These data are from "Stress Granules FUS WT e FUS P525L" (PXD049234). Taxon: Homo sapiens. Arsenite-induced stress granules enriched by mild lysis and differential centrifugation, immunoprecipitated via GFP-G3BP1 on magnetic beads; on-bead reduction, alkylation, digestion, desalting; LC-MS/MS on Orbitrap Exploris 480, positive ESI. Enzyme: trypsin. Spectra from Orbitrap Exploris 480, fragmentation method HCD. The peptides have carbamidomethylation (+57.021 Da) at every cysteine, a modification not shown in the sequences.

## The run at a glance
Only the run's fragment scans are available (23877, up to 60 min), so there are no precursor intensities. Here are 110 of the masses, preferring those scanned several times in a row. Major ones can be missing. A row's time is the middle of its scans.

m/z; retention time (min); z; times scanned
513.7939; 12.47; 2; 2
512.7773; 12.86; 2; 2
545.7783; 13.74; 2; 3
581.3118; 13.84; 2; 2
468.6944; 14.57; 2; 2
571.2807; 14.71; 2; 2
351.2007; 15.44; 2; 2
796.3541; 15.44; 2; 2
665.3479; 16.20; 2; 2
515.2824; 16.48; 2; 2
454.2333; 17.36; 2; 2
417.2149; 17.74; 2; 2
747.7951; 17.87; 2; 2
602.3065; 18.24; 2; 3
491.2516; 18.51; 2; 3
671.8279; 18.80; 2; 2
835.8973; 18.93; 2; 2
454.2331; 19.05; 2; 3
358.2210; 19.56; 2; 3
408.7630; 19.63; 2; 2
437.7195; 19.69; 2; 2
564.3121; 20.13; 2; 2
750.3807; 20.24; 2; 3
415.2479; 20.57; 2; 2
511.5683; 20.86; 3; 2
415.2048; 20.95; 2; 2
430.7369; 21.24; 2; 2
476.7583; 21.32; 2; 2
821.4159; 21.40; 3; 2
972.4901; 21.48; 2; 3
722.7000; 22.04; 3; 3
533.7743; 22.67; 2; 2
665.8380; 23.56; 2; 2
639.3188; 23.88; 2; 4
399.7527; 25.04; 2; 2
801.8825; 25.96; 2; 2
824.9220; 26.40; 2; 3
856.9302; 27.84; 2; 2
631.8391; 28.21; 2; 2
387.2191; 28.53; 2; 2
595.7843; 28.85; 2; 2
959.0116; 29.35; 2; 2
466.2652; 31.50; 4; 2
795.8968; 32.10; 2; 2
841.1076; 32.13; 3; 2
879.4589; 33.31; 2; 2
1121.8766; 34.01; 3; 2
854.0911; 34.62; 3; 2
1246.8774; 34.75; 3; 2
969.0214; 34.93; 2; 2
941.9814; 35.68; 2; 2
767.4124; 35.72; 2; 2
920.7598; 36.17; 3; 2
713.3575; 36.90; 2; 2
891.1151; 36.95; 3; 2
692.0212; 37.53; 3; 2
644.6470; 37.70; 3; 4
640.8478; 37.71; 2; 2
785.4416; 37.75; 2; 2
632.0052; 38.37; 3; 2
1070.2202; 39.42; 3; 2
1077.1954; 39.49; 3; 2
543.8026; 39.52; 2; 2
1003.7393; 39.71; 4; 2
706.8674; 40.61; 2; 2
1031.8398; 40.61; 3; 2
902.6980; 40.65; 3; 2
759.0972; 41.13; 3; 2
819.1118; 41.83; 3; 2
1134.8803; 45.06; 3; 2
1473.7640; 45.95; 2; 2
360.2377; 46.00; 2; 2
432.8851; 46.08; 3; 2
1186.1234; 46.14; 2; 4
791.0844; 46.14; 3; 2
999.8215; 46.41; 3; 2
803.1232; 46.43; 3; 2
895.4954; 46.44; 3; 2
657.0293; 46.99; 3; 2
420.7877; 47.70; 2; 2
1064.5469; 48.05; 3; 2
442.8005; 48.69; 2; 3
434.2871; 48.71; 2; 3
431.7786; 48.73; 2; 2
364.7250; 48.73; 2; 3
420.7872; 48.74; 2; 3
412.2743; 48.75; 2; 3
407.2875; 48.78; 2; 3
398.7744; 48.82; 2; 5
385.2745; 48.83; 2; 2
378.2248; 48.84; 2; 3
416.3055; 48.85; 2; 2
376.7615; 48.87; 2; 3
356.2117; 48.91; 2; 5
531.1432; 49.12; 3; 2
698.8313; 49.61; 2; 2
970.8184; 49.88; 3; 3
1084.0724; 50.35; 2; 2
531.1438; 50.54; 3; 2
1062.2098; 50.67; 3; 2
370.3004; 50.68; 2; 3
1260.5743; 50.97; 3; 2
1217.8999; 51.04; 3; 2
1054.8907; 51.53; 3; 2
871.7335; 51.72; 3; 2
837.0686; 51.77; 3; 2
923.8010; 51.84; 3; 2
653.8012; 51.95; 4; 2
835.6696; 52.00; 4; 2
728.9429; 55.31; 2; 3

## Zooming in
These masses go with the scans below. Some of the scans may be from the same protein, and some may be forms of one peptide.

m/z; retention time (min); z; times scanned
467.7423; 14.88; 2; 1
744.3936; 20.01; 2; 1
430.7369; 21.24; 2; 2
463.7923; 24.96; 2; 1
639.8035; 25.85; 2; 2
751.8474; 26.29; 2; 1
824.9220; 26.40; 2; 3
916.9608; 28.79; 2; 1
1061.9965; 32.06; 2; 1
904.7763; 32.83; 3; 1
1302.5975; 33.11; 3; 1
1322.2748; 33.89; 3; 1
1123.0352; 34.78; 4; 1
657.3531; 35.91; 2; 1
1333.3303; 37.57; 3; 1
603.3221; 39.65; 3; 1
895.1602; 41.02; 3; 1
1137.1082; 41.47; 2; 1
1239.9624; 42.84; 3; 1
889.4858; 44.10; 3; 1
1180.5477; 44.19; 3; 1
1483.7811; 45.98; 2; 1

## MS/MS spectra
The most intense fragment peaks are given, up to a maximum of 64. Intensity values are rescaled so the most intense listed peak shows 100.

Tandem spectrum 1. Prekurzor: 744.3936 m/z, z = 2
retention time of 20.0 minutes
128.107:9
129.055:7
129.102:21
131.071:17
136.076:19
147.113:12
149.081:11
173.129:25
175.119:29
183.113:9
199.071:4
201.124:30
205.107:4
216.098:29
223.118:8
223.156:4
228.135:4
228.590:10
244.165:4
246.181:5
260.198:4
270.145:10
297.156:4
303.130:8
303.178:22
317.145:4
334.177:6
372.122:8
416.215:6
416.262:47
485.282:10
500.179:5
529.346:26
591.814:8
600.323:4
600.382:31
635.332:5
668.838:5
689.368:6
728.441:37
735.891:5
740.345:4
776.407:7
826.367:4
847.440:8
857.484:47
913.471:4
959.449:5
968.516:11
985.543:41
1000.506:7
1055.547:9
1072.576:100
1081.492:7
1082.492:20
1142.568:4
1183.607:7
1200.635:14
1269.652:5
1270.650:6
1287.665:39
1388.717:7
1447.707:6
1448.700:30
Candidate: VTSQSQEQAILQR
Estimated confidence: 99%
Protein: Coiled-coil alpha-helical rod protein 1 (CCHCR1, Q8TD31)
Matched peaks: y1 (175.119) | y2 (303.178) | y3 (416.262) | y4 (529.346) | y5 (600.382) | y6 (728.441) | y7 (857.484) | y8 (985.543) | y9 (1072.576) | y10 (1200.635) | y11 (1287.665) | y12 (1388.717) | b2 (201.124) | b4 (416.215) | b9 (959.449) | y8-NH3 (968.516) | y9-NH3 (1055.547) | y10-NH3 (1183.607) | y10-H2O++ (591.814) | y11-H2O (1269.652) | y11-NH3 (1270.650) | y11-H2O++ (635.332) | b2-H2O (183.113) | b3-H2O (270.145) | a2 (173.129) | SQ internal (216.098) | SQS internal (303.130) | TSQ internal (317.145)

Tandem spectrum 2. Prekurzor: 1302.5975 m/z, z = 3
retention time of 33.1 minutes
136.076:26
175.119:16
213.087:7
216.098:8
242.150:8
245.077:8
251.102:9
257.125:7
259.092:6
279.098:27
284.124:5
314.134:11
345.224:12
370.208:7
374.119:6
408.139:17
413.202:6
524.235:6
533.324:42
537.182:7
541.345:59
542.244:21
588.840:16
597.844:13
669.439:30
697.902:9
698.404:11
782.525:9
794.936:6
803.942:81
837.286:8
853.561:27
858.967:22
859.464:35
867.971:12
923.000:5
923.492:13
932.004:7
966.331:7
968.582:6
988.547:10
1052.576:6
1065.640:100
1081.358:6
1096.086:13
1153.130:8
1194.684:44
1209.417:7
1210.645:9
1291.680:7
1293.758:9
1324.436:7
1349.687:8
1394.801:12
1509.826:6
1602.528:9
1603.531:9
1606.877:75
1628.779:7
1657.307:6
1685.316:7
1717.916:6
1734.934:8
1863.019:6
Candidate: YDEEGGGEEDQDYDLSQLQQPDTVEPDAIKPVGIR
Estimated confidence: 99%
Protein: Cadherin-2 (CDH2, P19022)
Matched peaks: y1 (175.119) | y3 (345.224) | y5 (541.345) | y6 (669.439) | y7 (782.525) | y8 (853.561) | y9 (968.582) | y10 (1065.640) | y10++ (533.324) | y11 (1194.684) | y11++ (597.844) | y12 (1293.758) | y13 (1394.801) | y13++ (697.902) | y14 (1509.826) | y15 (1606.877) | y15++ (803.942) | y16 (1734.934) | y16++ (867.971) | y17++ (932.004) | y18++ (988.547) | y19++ (1052.576) | y20++ (1096.086) | y23++ (1291.680) | y31++ (1685.316) | b2 (279.098) | b3 (408.139) | b4 (537.182) | b8 (837.286) | b9 (966.331) | b10 (1081.358) | b11 (1209.417) | b12 (1324.436) | b14 (1602.528) | y11-H2O++ (588.840) | y15-H2O++ (794.936) | y16-NH3 (1717.916) | y16-H2O++ (858.967) | y16-NH3++ (859.464) | y17-H2O++ (923.000) | y17-NH3++ (923.492) | a2 (251.102) | PD internal (213.087) | SQ internal (216.098) | QL internal (242.150) | DE internal (245.077) | QQ internal (257.125) | EE internal (259.092) | PDA internal (284.124) | PDT internal (314.134) | QLQ internal (370.208) | DEE internal (374.119) | PDTV internal (413.202) | PDTVE internal (542.244) | Imm-Y (136.076) | y13++ isotope (698.404) | b14 isotope (1603.531)

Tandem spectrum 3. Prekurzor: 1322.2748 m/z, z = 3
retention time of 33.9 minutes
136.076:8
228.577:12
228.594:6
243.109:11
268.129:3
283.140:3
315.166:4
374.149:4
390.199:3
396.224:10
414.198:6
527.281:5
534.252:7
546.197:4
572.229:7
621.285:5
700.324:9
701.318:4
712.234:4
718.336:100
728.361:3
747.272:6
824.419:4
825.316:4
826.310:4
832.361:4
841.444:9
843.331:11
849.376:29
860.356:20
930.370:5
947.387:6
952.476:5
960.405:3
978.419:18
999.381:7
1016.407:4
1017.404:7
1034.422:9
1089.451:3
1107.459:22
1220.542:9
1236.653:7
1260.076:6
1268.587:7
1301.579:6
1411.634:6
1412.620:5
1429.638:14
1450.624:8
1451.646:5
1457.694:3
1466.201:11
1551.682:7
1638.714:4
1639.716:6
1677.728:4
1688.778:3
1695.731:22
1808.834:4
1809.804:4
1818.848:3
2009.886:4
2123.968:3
Candidate: NQMGDSNISSPGLQPSTQLSNLGSTETLEEMPSGSQDK
Estimated confidence: 99%
Protein: mRNA-decapping enzyme 1A (DCP1A, Q9NPI6)
Matched peaks: y3 (390.199) | y5 (534.252) | y6 (621.285) | y7 (718.336) | y8 (849.376) | y9 (978.419) | y10 (1107.459) | y11 (1220.542) | y13 (1450.624) | y14 (1551.682) | y15 (1638.714) | y16 (1695.731) | y17 (1808.834) | y19 (2009.886) | y24++ (1268.587) | y28++ (1466.201) | b2 (243.109) | b3 (374.149) | b5 (546.197) | b7 (747.272) | b8 (860.356) | b9 (947.387) | b10 (1034.422) | b13 (1301.579) | b14 (1429.638) | y7-H2O (700.324) | y9-H2O (960.405) | y10-H2O (1089.451) | y16-H2O (1677.728) | y24-NH3++ (1260.076) | y28-NH3++ (1457.694) | b8-NH3 (843.331) | b9-NH3 (930.370) | b10-H2O (1016.407) | b14-H2O (1411.634) | b14-NH3 (1412.620) | a8 (832.361) | SNI internal (315.166) | PGLQ internal (396.224) | QPST internal (414.198) | PSTQL internal (527.281) | PSGSQD internal (572.229) | y15 isotope (1639.716)

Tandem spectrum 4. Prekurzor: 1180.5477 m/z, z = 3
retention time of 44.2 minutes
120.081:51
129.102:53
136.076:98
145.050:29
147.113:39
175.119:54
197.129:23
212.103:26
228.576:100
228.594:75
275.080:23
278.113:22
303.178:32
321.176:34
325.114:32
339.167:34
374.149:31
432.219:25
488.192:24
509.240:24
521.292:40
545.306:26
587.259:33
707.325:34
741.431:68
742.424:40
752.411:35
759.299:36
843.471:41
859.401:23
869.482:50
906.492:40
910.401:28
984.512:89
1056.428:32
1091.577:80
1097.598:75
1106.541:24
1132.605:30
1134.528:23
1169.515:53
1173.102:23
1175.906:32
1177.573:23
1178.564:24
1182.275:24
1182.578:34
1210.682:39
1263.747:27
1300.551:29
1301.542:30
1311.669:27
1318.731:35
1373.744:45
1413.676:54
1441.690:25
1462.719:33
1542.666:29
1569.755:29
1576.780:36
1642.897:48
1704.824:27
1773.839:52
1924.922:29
Candidate: MPGQTEDPAELMLENYDTMYLLDQPVLEQR
Estimated confidence: 99%
Protein: Ribosomal biogenesis protein LAS1L (LAS1L, Q9Y4W2)
Matched peaks: y1 (175.119) | y2 (303.178) | y3 (432.219) | y4 (545.306) | y6 (741.431) | y7 (869.482) | y8 (984.512) | y9 (1097.598) | y10 (1210.682) | y11 (1373.744) | y29++ (1704.824) | b7 (759.299) | b10 (1056.428) | b11 (1169.515) | b12 (1300.551) | b14 (1542.666) | TMYL internal (509.240) | Imm-Y (136.076)

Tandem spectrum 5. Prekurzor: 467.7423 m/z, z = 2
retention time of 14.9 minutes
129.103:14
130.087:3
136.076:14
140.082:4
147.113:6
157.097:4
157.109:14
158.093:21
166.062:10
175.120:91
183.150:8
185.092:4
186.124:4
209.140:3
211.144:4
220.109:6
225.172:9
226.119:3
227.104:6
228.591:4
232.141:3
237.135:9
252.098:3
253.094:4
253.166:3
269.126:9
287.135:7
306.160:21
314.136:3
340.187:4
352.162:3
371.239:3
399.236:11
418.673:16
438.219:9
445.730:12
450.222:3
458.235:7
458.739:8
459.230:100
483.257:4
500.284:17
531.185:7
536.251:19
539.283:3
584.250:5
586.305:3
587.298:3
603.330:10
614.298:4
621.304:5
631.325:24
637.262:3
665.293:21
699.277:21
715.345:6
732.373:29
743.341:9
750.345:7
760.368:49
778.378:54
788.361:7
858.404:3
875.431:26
Candidate: RLETMER
Estimated confidence: 99%
Protein: Isoform 4 of Citron Rho-interacting kinase (CIT, O14578-4)
Matched peaks: y1 (175.120) | y4 (536.251) | y5 (665.293) | y6 (778.378) | b3 (399.236) | b4 (500.284) | b5 (631.325) | b6 (760.368) | y1-H2O (157.109) | y1-NH3 (158.093) | y2-NH3 (287.135) | b2-NH3 (253.166) | b4-NH3 (483.257) | b5-NH3 (614.298) | b6-NH3 (743.341) | a3 (371.239) | a5 (603.330) | a6 (732.373) | p-H2O++ (458.739) | p-NH3++ (459.230)

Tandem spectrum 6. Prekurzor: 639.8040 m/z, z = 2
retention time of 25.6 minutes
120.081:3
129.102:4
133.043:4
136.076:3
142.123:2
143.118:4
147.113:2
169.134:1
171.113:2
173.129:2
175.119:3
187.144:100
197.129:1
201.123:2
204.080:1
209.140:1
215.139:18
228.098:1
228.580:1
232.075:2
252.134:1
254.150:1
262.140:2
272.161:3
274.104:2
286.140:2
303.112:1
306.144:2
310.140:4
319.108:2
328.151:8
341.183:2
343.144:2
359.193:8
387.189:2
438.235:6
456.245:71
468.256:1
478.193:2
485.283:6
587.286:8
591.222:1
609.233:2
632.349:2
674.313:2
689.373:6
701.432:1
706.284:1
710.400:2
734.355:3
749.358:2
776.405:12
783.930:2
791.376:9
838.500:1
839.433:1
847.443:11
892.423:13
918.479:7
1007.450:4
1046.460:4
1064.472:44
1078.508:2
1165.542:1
Candidate: TLGDTGFMPPDK
Estimated confidence: 99%
Protein: Serine/threonine-protein phosphatase PGAM5, mitochondrial (PGAM5, Q96HS1)
Matched peaks: y1 (147.113) | y2 (262.140) | y3 (359.193) | y4 (456.245) | y5 (587.286) | y6 (734.355) | y7 (791.376) | y8 (892.423) | y9 (1007.450) | y10 (1064.472) | b2 (215.139) | b3 (272.161) | b4 (387.189) | y1-H2O (129.102) | y3-H2O (341.183) | y4-H2O (438.235) | y10-H2O (1046.460) | b2-H2O (197.129) | b3-H2O (254.150) | b7-H2O (674.313) | a2 (187.144) | LG-CO internal (143.118) | LG internal (171.113) | GDT internal (274.104) | LGD internal (286.140) | TGF internal (306.144) | PPD internal (310.140) | Imm-F (120.081)

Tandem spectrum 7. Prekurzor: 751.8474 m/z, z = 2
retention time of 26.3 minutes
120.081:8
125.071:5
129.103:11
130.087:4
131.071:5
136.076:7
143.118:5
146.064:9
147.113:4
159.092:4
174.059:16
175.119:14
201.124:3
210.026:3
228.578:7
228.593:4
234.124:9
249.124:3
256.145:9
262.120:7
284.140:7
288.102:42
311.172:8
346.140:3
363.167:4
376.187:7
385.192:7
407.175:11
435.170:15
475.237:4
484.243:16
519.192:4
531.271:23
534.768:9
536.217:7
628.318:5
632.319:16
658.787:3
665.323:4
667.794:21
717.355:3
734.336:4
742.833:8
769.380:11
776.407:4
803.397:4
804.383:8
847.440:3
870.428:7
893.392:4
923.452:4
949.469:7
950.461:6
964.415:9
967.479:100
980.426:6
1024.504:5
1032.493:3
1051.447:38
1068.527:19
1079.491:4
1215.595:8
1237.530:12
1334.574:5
Candidate: [+42.0106]-MNFTPTHTPVCR
Estimated confidence: 99%
Protein: Coiled-coil domain-containing protein 77 (CCDC77, Q9BR77)
Matched peaks: y1 (175.119) | y4 (531.271) | y5 (632.319) | y6 (769.380) | y6++ (385.192) | y7 (870.428) | y8 (967.479) | y8++ (484.243) | y9 (1068.527) | y9++ (534.768) | y10 (1215.595) | y11++ (665.323) | b1 (174.059) | b2 (288.102) | b3 (435.170) | b4 (536.217) | y6-H2O++ (376.187) | y8-H2O (949.469) | y8-NH3 (950.461) | y8-H2O++ (475.237) | b4-NH3 (519.192) | a1 (146.064) | a3 (407.175) | NF-CO internal (234.124) | FT internal (249.124) | NF internal (262.120) | NFT internal (363.167) | Imm-F (120.081)
Likely interfering peptide: GLPWSCSADEVQR (2+, m/z 752.85): y6 (717.355) | y7 (804.383) | y8 (964.415) | y9 (1051.447) | y10 (1237.530) | y11 (1334.574)

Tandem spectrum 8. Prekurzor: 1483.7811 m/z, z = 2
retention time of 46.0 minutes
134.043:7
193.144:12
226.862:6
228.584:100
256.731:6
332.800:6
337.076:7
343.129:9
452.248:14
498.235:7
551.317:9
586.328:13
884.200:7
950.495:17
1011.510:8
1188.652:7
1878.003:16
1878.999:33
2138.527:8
Candidate: no peptide assigned

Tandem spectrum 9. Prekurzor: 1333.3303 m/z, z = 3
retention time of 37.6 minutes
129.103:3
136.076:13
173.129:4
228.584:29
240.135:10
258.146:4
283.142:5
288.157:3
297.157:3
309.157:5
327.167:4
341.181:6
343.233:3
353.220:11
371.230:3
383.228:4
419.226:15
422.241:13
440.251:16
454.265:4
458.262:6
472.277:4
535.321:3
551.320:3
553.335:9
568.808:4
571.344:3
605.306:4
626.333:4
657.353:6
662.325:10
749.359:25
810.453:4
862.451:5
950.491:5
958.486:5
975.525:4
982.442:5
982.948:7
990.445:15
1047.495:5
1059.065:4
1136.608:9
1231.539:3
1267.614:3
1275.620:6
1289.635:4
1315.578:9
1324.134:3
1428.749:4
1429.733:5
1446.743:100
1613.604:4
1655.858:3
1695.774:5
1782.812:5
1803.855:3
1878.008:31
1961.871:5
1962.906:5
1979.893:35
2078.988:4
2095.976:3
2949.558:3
Candidate: not identified

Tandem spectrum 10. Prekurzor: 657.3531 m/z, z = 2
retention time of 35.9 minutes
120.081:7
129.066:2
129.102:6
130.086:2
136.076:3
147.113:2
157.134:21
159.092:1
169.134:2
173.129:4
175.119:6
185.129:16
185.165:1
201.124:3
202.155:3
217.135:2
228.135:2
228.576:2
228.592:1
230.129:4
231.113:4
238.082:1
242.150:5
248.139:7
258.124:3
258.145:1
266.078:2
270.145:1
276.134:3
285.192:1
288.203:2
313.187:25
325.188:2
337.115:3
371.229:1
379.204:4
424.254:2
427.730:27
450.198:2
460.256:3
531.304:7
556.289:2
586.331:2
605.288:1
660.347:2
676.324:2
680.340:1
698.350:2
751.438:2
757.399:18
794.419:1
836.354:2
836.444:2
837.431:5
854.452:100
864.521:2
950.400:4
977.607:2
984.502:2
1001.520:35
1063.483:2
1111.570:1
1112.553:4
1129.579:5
Candidate: ALQFPPEGWLR
Estimated confidence: 99%
Protein: Serine/threonine-protein phosphatase PGAM5, mitochondrial (PGAM5, Q96HS1)
Matched peaks: y1 (175.119) | y2 (288.203) | y4 (531.304) | y5 (660.347) | y6 (757.399) | y6++ (379.204) | y7 (854.452) | y7++ (427.730) | y8 (1001.520) | y9 (1129.579) | b2 (185.129) | b3 (313.187) | b4 (460.256) | y7-H2O (836.444) | y7-NH3 (837.431) | y8-NH3 (984.502) | y9-H2O (1111.570) | y9-NH3 (1112.553) | y9-H2O++ (556.289) | a2 (157.134) | a3 (285.192) | LQ internal (242.150) | QF-CO internal (248.139) | QF internal (276.134) | PPEGWL internal (680.340) | Imm-F (120.081) | Imm-W (159.092)

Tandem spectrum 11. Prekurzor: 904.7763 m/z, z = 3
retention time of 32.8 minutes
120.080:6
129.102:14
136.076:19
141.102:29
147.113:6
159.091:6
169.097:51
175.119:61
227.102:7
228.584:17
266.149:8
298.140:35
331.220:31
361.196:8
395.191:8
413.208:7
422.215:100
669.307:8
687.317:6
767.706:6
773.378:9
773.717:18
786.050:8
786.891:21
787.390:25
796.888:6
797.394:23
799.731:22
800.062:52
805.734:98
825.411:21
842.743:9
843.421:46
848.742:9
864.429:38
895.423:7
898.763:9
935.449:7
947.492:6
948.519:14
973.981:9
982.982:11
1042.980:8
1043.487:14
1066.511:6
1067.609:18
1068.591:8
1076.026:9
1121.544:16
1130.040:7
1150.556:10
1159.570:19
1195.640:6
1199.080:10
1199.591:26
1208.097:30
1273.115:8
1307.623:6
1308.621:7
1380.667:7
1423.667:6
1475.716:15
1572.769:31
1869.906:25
Candidate: PAEPPAWAGGARPGPGVWDPNWDRR
Estimated confidence: 90%
Protein: Serine/threonine-protein phosphatase PGAM5, mitochondrial (PGAM5, Q96HS1)
Matched peaks: y1 (175.119) | y2 (331.220) | y6 (843.421) | y6++ (422.215) | y21++ (1159.570) | y22++ (1208.097) | y22+++ (805.734) | y23+++ (848.742) | b2 (169.097) | b3 (298.140) | b4 (395.191) | b19 (1869.906) | b19++ (935.449) | y6-H2O (825.411) | y6-H2O++ (413.208) | y18-NH3++ (973.981) | y19-H2O++ (1066.511) | y21-H2O++ (1150.556) | y22-H2O++ (1199.080) | y22-NH3++ (1199.591) | a2 (141.102) | EP internal (227.102) | PPA internal (266.149) | PNWDR internal (669.307) | Imm-W (159.091)

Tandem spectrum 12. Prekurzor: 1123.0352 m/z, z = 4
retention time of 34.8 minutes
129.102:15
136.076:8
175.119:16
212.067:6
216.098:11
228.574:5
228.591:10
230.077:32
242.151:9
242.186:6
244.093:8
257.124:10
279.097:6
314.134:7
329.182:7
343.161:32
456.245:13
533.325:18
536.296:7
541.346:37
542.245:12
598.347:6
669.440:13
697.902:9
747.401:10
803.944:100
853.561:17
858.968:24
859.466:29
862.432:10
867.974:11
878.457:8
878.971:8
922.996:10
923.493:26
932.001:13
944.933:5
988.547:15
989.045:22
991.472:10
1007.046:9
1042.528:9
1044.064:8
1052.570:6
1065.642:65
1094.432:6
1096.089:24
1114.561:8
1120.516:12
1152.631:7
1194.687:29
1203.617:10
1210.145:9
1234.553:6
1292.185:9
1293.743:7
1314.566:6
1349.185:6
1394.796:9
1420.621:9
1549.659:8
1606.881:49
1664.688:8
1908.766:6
Relative to scan 2, the neutral mass is about 583.34 Da heavier. The peaks in common include that scan's y13++, y15, y15++, y16++, y17++, y18++, y19++ and y20++. Moved by the same mass: that scan's b2 to 862.432 (b7 here), b3 to 991.472 (b8 here), b4 to 1120.516 (b9 here), b8 to 1420.621 (b13 here), b9 to 1549.659 (b14 here).
Candidate: DNILKYDEEGGGEEDQDYDLSQLQQPDTVEPDAIKPVGIR
Estimated confidence: 99%
Protein: Cadherin-2 (CDH2, P19022)
Matched peaks: y1 (175.119) | y5 (541.346) | y6 (669.440) | y8 (853.561) | y10 (1065.642) | y10++ (533.325) | y11 (1194.687) | y12 (1293.743) | y13 (1394.796) | y13++ (697.902) | y15 (1606.881) | y15++ (803.944) | y15+++ (536.296) | y16++ (867.974) | y17++ (932.001) | y18++ (988.547) | y19++ (1052.570) | y20++ (1096.089) | y21++ (1152.631) | y22++ (1210.145) | y24++ (1349.185) | b2 (230.077) | b3 (343.161) | b4 (456.245) | b6 (747.401) | b7 (862.432) | b8 (991.472) | b9 (1120.516) | b11 (1234.553) | b13 (1420.621) | b14 (1549.659) | b15 (1664.688) | y16-H2O++ (858.968) | y16-NH3++ (859.466) | y17-H2O++ (922.996) | y17-NH3++ (923.493) | y19-NH3++ (1044.064) | b2-H2O (212.067) | SQ internal (216.098) | QL internal (242.151) | LK internal (242.186) | DQ internal (244.093) | QQ internal (257.124) | YD internal (279.097) | PDT internal (314.134) | LSQ internal (329.182) | PDTVE internal (542.245) | Imm-Y (136.076) | y18++ isotope (989.045)

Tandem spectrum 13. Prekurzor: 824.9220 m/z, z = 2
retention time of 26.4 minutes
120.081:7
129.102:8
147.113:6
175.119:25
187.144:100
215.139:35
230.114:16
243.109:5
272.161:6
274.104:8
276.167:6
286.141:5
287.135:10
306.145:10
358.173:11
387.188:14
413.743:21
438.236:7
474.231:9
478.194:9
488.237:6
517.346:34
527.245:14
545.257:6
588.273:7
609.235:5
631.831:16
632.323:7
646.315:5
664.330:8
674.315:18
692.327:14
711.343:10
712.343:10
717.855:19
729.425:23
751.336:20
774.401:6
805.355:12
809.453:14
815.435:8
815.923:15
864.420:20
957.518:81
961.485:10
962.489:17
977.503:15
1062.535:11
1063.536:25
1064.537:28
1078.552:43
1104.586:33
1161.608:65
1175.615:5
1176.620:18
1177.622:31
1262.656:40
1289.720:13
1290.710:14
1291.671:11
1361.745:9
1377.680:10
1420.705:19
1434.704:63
Compared with scan 6, this peptide measures about 370.24 Da heavier. Shared peaks include scan 6's b2, b3 and b4. Shifted by that mass: scan 6's y1 to 517.346 (y4 here), y3 to 729.425 (y6 here), y5 to 957.518 (y8 here), y6 to 1104.586 (y9 here), y7 to 1161.608 (y10 here).
Candidate: TLGDTGFMPPDKITR
Estimated confidence: 99%
Protein: Serine/threonine-protein phosphatase PGAM5, mitochondrial (PGAM5, Q96HS1)
Matched peaks: y1 (175.119) | y2 (276.167) | y4 (517.346) | y6 (729.425) | y7++ (413.743) | y8 (957.518) | y9 (1104.586) | y10 (1161.608) | y11 (1262.656) | y11++ (631.831) | y12 (1377.680) | y13 (1434.704) | y13++ (717.855) | y14++ (774.401) | b2 (215.139) | b3 (272.161) | b4 (387.188) | b5 (488.237) | b6 (545.257) | b7 (692.327) | y7-NH3 (809.453) | b6-H2O (527.245) | b7-H2O (674.315) | b8-H2O (805.355) | a2 (187.144) | a7 (664.330) | p-H2O++ (815.923) | GDT internal (274.104) | LGD internal (286.141) | TGF internal (306.145) | PPDK internal (438.236) | Imm-F (120.081)
Likely interfering peptide: TGQALLTHLYQSSAR (2+, m/z 823.44): b3 (287.135) | b4 (358.173) | y6 (711.343) | y8 (961.485) | y9 (1062.535) | y10 (1175.615)

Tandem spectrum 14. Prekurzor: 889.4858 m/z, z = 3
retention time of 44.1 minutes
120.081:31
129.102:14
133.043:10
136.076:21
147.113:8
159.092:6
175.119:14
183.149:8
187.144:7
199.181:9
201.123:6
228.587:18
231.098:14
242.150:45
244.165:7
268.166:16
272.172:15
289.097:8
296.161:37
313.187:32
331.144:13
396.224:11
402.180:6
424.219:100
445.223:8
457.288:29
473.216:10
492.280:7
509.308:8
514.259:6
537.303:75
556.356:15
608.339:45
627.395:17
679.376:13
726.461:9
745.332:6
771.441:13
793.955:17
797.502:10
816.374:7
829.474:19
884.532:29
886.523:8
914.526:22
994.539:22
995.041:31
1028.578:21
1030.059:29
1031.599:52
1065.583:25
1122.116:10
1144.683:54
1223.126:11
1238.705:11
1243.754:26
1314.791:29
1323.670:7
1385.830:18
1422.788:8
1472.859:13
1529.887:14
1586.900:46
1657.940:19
Candidate: [-17.0265]-QALQLAACGLAGGSAAVLFSAVAVGKPR
Estimated confidence: 99%
Protein: Serine/threonine-protein phosphatase PGAM5, mitochondrial (PGAM5, Q96HS1)
Matched peaks: y1 (175.119) | y2 (272.172) | y4 (457.288) | y5 (556.356) | y6 (627.395) | y7 (726.461) | y8 (797.502) | y9 (884.532) | y10 (1031.599) | y11 (1144.683) | y12 (1243.754) | y13 (1314.791) | y14 (1385.830) | y15 (1472.859) | y16 (1529.887) | y17 (1586.900) | y17++ (793.955) | y18 (1657.940) | y18++ (829.474) | y20++ (914.526) | y21++ (994.539) | y22++ (1030.059) | y23++ (1065.583) | y24++ (1122.116) | b3 (296.161) | b4 (424.219) | b5 (537.303) | b6 (608.339) | b7 (679.376) | a3 (268.166) | a4 (396.224) | a5 (509.308) | LQ internal (242.150) | ACG internal (289.097) | ALQ internal (313.187) | CGL internal (331.144) | ACGL internal (402.180) | Imm-F (120.081) | Imm-C(cam) (133.043) | y21++ isotope (995.041)

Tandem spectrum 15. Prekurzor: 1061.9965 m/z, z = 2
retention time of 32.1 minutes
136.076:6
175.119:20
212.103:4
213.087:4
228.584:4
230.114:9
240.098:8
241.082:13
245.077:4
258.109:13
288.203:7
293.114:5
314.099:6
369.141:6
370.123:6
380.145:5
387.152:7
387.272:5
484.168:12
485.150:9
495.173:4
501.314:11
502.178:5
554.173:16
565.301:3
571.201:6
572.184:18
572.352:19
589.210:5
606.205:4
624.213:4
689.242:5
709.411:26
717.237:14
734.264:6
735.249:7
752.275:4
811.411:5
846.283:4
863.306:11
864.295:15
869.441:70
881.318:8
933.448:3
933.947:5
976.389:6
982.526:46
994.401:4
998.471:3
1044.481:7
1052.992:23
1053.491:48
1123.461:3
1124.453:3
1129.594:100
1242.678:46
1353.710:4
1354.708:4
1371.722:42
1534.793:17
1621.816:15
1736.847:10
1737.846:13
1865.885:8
Candidate: QEEDSYEIFICHANVIR
Estimated confidence: 99%
Protein: Serine/threonine-protein phosphatase PGAM5, mitochondrial (PGAM5, Q96HS1)
Matched peaks: y1 (175.119) | y2 (288.203) | y3 (387.272) | y4 (501.314) | y5 (572.352) | y6 (709.411) | y7 (869.441) | y8 (982.526) | y9 (1129.594) | y9++ (565.301) | y10 (1242.678) | y11 (1371.722) | y12 (1534.793) | y13 (1621.816) | y13++ (811.411) | y14 (1736.847) | y15 (1865.885) | y15++ (933.448) | b2 (258.109) | b3 (387.152) | b4 (502.178) | b5 (589.210) | b6 (752.275) | b7 (881.318) | b8 (994.401) | y11-H2O (1353.710) | b2-H2O (240.098) | b2-NH3 (241.082) | b3-H2O (369.141) | b3-NH3 (370.123) | b4-H2O (484.168) | b4-NH3 (485.150) | b5-H2O (571.201) | b5-NH3 (572.184) | b6-H2O (734.264) | b6-NH3 (735.249) | b7-H2O (863.306) | b7-NH3 (864.295) | b8-H2O (976.389) | b9-H2O (1123.461) | b9-NH3 (1124.453) | a2 (230.114) | p-H2O++ (1052.992) | p-NH3++ (1053.491) | ED internal (245.077) | YE internal (293.114) | SYE internal (380.145) | EDSY internal (495.173) | Imm-Y (136.076) | y15++ isotope (933.947) | y11-H2O isotope (1354.708) | y14 isotope (1737.846)

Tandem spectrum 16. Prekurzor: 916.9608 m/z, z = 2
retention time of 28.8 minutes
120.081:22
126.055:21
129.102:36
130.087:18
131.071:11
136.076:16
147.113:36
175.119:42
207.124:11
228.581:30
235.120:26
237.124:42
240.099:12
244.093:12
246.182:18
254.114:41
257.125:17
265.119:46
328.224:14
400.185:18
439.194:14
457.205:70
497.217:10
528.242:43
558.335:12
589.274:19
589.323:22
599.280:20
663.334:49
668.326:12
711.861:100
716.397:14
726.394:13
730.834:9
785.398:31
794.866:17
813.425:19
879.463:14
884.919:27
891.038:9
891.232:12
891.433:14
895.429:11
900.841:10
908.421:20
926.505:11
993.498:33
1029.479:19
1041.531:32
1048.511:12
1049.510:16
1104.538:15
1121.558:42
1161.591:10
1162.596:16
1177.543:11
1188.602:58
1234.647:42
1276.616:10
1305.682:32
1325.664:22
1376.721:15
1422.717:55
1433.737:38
Candidate: [+42.0106]-TQQGAALQNYNNELVK
Estimated confidence: 99%
Protein: Microtubule nucleation factor SSNA1 (SSNA1, O43805)
Matched peaks: y1 (147.113) | y2 (246.182) | y6 (716.397) | y7 (879.463) | y8 (993.498) | y9 (1121.558) | y10 (1234.647) | y11 (1305.682) | y12 (1376.721) | y13 (1433.737) | b3 (400.185) | b4 (457.205) | b5 (528.242) | b6 (599.280) | y1-H2O (129.102) | y1-NH3 (130.087) | y9-NH3 (1104.538) | b2-H2O (254.114) | b4-H2O (439.194) | QGA internal (257.125) | Imm-Y (136.076)

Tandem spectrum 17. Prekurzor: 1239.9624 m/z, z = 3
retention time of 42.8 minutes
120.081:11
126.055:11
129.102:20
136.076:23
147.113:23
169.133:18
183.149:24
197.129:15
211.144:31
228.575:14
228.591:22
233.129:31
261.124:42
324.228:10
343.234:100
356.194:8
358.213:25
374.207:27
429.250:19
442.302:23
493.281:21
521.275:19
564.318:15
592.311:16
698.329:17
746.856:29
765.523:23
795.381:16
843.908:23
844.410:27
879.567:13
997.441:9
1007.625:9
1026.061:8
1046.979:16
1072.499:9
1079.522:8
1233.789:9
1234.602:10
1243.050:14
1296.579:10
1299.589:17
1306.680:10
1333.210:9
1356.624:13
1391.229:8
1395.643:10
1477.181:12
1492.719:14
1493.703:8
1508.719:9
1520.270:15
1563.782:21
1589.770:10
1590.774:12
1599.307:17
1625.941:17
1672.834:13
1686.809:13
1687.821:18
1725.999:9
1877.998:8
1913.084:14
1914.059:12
Candidate: YPLFASGSDDGSVIVCHGMVYNDLLQNPLLVPVK
Estimated confidence: 98%
Protein: Ribosome biogenesis protein BOP1 (BOP1, Q14137)
Matched peaks: y1 (147.113) | y3 (343.234) | y4 (442.302) | y7 (765.523) | y8 (879.567) | y9 (1007.625) | y11 (1233.789) | y14 (1625.941) | y24++ (1333.210) | y28++ (1520.270) | y29++ (1563.782) | y30++ (1599.307) | y31++ (1672.834) | b2 (261.124) | b3 (374.207) | b4 (521.275) | b5 (592.311) | b13 (1296.579) | b15 (1508.719) | b19++ (997.441) | b20++ (1046.979) | b23++ (1243.050) | b24++ (1299.589) | b27++ (1477.181) | y1-H2O (129.102) | y30-NH3++ (1590.774) | b3-H2O (356.194) | a2 (233.129) | a4 (493.281) | a5 (564.318) | VP-CO internal (169.133) | PL-CO internal (183.149) | VP internal (197.129) | PL internal (211.144) | PLL internal (324.228) | PLF internal (358.213) | PLFA internal (429.250) | Imm-F (120.081) | Imm-Y (136.076)

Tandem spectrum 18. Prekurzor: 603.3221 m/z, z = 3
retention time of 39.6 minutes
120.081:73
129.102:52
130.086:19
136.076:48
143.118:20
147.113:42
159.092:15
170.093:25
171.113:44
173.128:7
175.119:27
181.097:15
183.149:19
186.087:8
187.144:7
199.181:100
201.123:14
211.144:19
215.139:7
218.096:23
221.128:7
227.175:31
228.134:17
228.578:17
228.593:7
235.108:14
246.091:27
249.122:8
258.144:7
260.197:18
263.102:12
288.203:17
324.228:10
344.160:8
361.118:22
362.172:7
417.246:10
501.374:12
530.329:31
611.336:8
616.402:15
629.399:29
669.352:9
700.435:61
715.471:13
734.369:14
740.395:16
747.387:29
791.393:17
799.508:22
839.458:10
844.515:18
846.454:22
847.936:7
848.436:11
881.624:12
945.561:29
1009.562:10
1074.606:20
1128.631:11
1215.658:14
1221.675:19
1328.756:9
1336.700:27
Candidate: ILNMDFETEVDKILK
Estimated confidence: 99%
Protein: Probable ATP-dependent RNA helicase DDX47 (DDX47, Q9H0S4)
Matched peaks: y1 (147.113) | y2 (260.197) | y3++ (187.144) | y4 (501.374) | y5 (616.402) | y6 (715.471) | y7 (844.515) | y8 (945.561) | y9 (1074.606) | y10 (1221.675) | y10++ (611.336) | y11 (1336.700) | y12++ (734.369) | y13++ (791.393) | y14++ (847.936) | b2 (227.175) | y1-H2O (129.102) | y1-NH3 (130.086) | a2 (199.181) | NMD internal (361.118) | Imm-F (120.081) | y14++ isotope (848.436)

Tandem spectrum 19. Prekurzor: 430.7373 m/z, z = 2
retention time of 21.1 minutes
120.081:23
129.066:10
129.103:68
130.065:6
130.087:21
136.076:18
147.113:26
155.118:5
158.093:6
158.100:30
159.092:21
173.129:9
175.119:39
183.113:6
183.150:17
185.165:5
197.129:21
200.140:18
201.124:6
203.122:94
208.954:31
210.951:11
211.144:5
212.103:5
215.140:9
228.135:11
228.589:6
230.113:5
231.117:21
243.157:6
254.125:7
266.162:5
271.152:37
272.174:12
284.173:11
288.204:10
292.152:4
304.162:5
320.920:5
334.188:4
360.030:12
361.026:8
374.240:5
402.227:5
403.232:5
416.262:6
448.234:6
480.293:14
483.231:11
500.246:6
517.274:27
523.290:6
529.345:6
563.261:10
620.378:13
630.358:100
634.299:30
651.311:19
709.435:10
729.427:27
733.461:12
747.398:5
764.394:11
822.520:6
Candidate: MVLNVER
Estimated confidence: 99%
Protein: Centrosomal protein CEP57L1 (CEP57L1, Q8IYX8)
Matched peaks: y1 (175.119) | y2 (304.162) | y3 (403.232) | y4 (517.274) | y5 (630.358) | y6 (729.427) | b2 (231.117) | y1-NH3 (158.093) | y4-NH3 (500.246) | a2 (203.122)

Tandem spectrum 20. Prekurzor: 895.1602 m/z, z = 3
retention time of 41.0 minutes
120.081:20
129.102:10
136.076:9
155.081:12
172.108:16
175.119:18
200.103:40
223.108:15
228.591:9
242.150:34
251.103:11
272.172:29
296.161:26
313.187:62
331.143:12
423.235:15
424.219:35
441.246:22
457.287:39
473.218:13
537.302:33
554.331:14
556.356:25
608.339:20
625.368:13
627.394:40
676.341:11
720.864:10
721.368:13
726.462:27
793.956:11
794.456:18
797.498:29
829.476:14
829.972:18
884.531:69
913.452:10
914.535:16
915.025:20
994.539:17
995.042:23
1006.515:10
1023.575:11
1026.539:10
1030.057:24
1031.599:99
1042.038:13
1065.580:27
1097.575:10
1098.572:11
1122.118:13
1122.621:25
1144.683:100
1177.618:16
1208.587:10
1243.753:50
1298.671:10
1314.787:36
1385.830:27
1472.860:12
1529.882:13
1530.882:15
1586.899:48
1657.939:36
Compared with scan 14, this peptide measures about 17.02 Da heavier. The peaks in common include scan 14's y17, y17++, y18, y18++, y21++, y22++, y23++ and y24++. Shifted by that mass: scan 14's b3 to 313.187, b4 to 441.246, b5 to 554.331, b6 to 625.368.
Candidate: QALQLAACGLAGGSAAVLFSAVAVGKPR
Estimated confidence: 99%
Protein: Serine/threonine-protein phosphatase PGAM5, mitochondrial (PGAM5, Q96HS1)
Matched peaks: y1 (175.119) | y2 (272.172) | y4 (457.287) | y5 (556.356) | y6 (627.394) | y7 (726.462) | y8 (797.498) | y9 (884.531) | y10 (1031.599) | y11 (1144.683) | y12 (1243.753) | y13 (1314.787) | y14 (1385.830) | y15 (1472.860) | y16 (1529.882) | y17 (1586.899) | y17++ (793.956) | y18 (1657.939) | y18++ (829.476) | y21++ (994.539) | y22++ (1030.057) | y23++ (1065.580) | y24++ (1122.118) | b2 (200.103) | b3 (313.187) | b4 (441.246) | b5 (554.331) | b6 (625.368) | b9 (913.452) | b10 (1026.539) | b11 (1097.575) | b3-NH3 (296.161) | b4-H2O (423.235) | b4-NH3 (424.219) | b5-NH3 (537.302) | b6-NH3 (608.339) | a2 (172.108) | LQ internal (242.150) | CGL internal (331.143) | Imm-F (120.081) | y17++ isotope (794.456) | y18++ isotope (829.972) | y21++ isotope (995.042) | b11 isotope (1098.572) | y24++ isotope (1122.621) | y16 isotope (1530.882)

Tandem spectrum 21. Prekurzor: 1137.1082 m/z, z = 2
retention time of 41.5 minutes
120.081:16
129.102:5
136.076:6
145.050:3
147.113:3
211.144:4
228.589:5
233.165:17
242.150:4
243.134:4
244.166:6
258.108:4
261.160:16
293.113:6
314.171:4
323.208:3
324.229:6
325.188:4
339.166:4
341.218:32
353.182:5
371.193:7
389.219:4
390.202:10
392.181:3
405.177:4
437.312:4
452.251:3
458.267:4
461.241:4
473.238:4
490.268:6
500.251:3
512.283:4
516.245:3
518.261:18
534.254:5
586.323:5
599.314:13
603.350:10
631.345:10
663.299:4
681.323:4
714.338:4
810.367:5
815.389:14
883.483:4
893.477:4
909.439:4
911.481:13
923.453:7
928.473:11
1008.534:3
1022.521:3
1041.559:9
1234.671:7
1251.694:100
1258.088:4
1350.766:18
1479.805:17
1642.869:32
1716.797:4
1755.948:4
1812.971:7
Candidate: FLEAGIYEVPIIITDSGNPPK
Estimated confidence: 99%
Protein: Cadherin-2 (CDH2, P19022)
Matched peaks: y1 (147.113) | y2 (244.166) | y3 (341.218) | y5 (512.283) | y6 (599.314) | y7 (714.338) | y8 (815.389) | y9 (928.473) | y10 (1041.559) | y12 (1251.694) | y13 (1350.766) | y14 (1479.805) | y15 (1642.869) | y16 (1755.948) | y17 (1812.971) | b2 (261.160) | b3 (390.202) | b4 (461.241) | b5 (518.261) | b6 (631.345) | b8 (923.453) | b9 (1022.521) | y1-H2O (129.102) | y3-H2O (323.208) | y12-NH3 (1234.671) | b5-H2O (500.251) | a2 (233.165) | a5 (490.268) | a6 (603.350) | PI internal (211.144) | AGI internal (242.150) | LE internal (243.134) | EAG internal (258.108) | YE internal (293.113) | LEA internal (314.171) | PII internal (324.229) | LEAG internal (371.193) | YEV internal (392.181) | PIII internal (437.312) | Imm-F (120.081) | Imm-Y (136.076)

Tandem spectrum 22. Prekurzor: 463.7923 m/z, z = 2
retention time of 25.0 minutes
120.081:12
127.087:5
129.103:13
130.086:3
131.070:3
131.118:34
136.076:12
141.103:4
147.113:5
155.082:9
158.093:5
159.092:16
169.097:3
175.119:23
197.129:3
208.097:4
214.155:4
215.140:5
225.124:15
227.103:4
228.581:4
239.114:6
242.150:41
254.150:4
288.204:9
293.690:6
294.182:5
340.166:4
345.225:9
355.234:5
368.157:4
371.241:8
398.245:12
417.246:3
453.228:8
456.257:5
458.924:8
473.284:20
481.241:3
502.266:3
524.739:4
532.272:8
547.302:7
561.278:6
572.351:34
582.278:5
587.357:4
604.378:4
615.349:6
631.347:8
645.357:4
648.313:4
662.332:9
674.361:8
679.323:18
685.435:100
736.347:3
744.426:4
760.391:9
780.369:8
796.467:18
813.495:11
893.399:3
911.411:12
Candidate: LQLVQGIR
Estimated confidence: 99%
Protein: Protein PAT1 homolog 1 (PATL1, Q86TB9)
Matched peaks: y1 (175.119) | y2 (288.204) | y3 (345.225) | y4 (473.284) | y5 (572.351) | y6 (685.435) | y7 (813.495) | b2 (242.150) | b3 (355.234) | y1-NH3 (158.093) | y4-NH3 (456.257) | y7-NH3 (796.467) | b2-NH3 (225.124) | a2 (214.155)
Likely interfering peptide: LETHMTPEMFR (3+, m/z 464.55): y3 (453.228) | b4 (481.241) | y5 (679.323) | y6 (780.369) | y7 (911.411)

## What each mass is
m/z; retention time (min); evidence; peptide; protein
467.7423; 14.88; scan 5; RLETMER; CIT
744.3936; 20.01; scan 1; VTSQSQEQAILQR; CCHCR1
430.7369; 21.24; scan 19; MVLNVER; CEP57L1
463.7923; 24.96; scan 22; LQLVQGIR; PATL1
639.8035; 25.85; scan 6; TLGDTGFMPPDK; PGAM5
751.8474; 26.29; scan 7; [+42.0106]-MNFTPTHTPVCR; CCDC77
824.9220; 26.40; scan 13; TLGDTGFMPPDKITR; PGAM5
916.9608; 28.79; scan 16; [+42.0106]-TQQGAALQNYNNELVK; SSNA1
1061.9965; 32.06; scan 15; QEEDSYEIFICHANVIR; PGAM5
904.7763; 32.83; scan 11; PAEPPAWAGGARPGPGVWDPNWDRR; PGAM5
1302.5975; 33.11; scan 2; YDEEGGGEEDQDYDLSQLQQPDTVEPDAIKPVGIR; CDH2
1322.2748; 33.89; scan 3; NQMGDSNISSPGLQPSTQLSNLGSTETLEEMPSGSQDK; DCP1A
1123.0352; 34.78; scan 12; DNILKYDEEGGGEEDQDYDLSQLQQPDTVEPDAIKPVGIR; CDH2
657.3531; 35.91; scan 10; ALQFPPEGWLR; PGAM5
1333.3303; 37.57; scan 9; unassigned; -
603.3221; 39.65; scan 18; ILNMDFETEVDKILK; DDX47
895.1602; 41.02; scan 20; QALQLAACGLAGGSAAVLFSAVAVGKPR; PGAM5
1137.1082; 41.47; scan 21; FLEAGIYEVPIIITDSGNPPK; CDH2
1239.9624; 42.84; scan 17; YPLFASGSDDGSVIVCHGMVYNDLLQNPLLVPVK; BOP1
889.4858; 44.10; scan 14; [-17.0265]-QALQLAACGLAGGSAAVLFSAVAVGKPR; PGAM5
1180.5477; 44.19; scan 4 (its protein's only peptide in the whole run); MPGQTEDPAELMLENYDTMYLLDQPVLEQR; LAS1L (rests on one peptide)
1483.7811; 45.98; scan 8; unassigned; -

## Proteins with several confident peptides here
- Scans 2, 12 and 21: 3 peptides of Cadherin-2 (CDH2, P19022). These scans cover residues 670-690 and 768-807 of its 906 residues.
- Scans 6, 10, 11, 13, 14, 15 and 20: 6 peptides of Serine/threonine-protein phosphatase PGAM5, mitochondrial (PGAM5, Q96HS1). These scans cover residues 5-32, 41-65, 219-235, 241-251 and 274-288 of its 289 residues.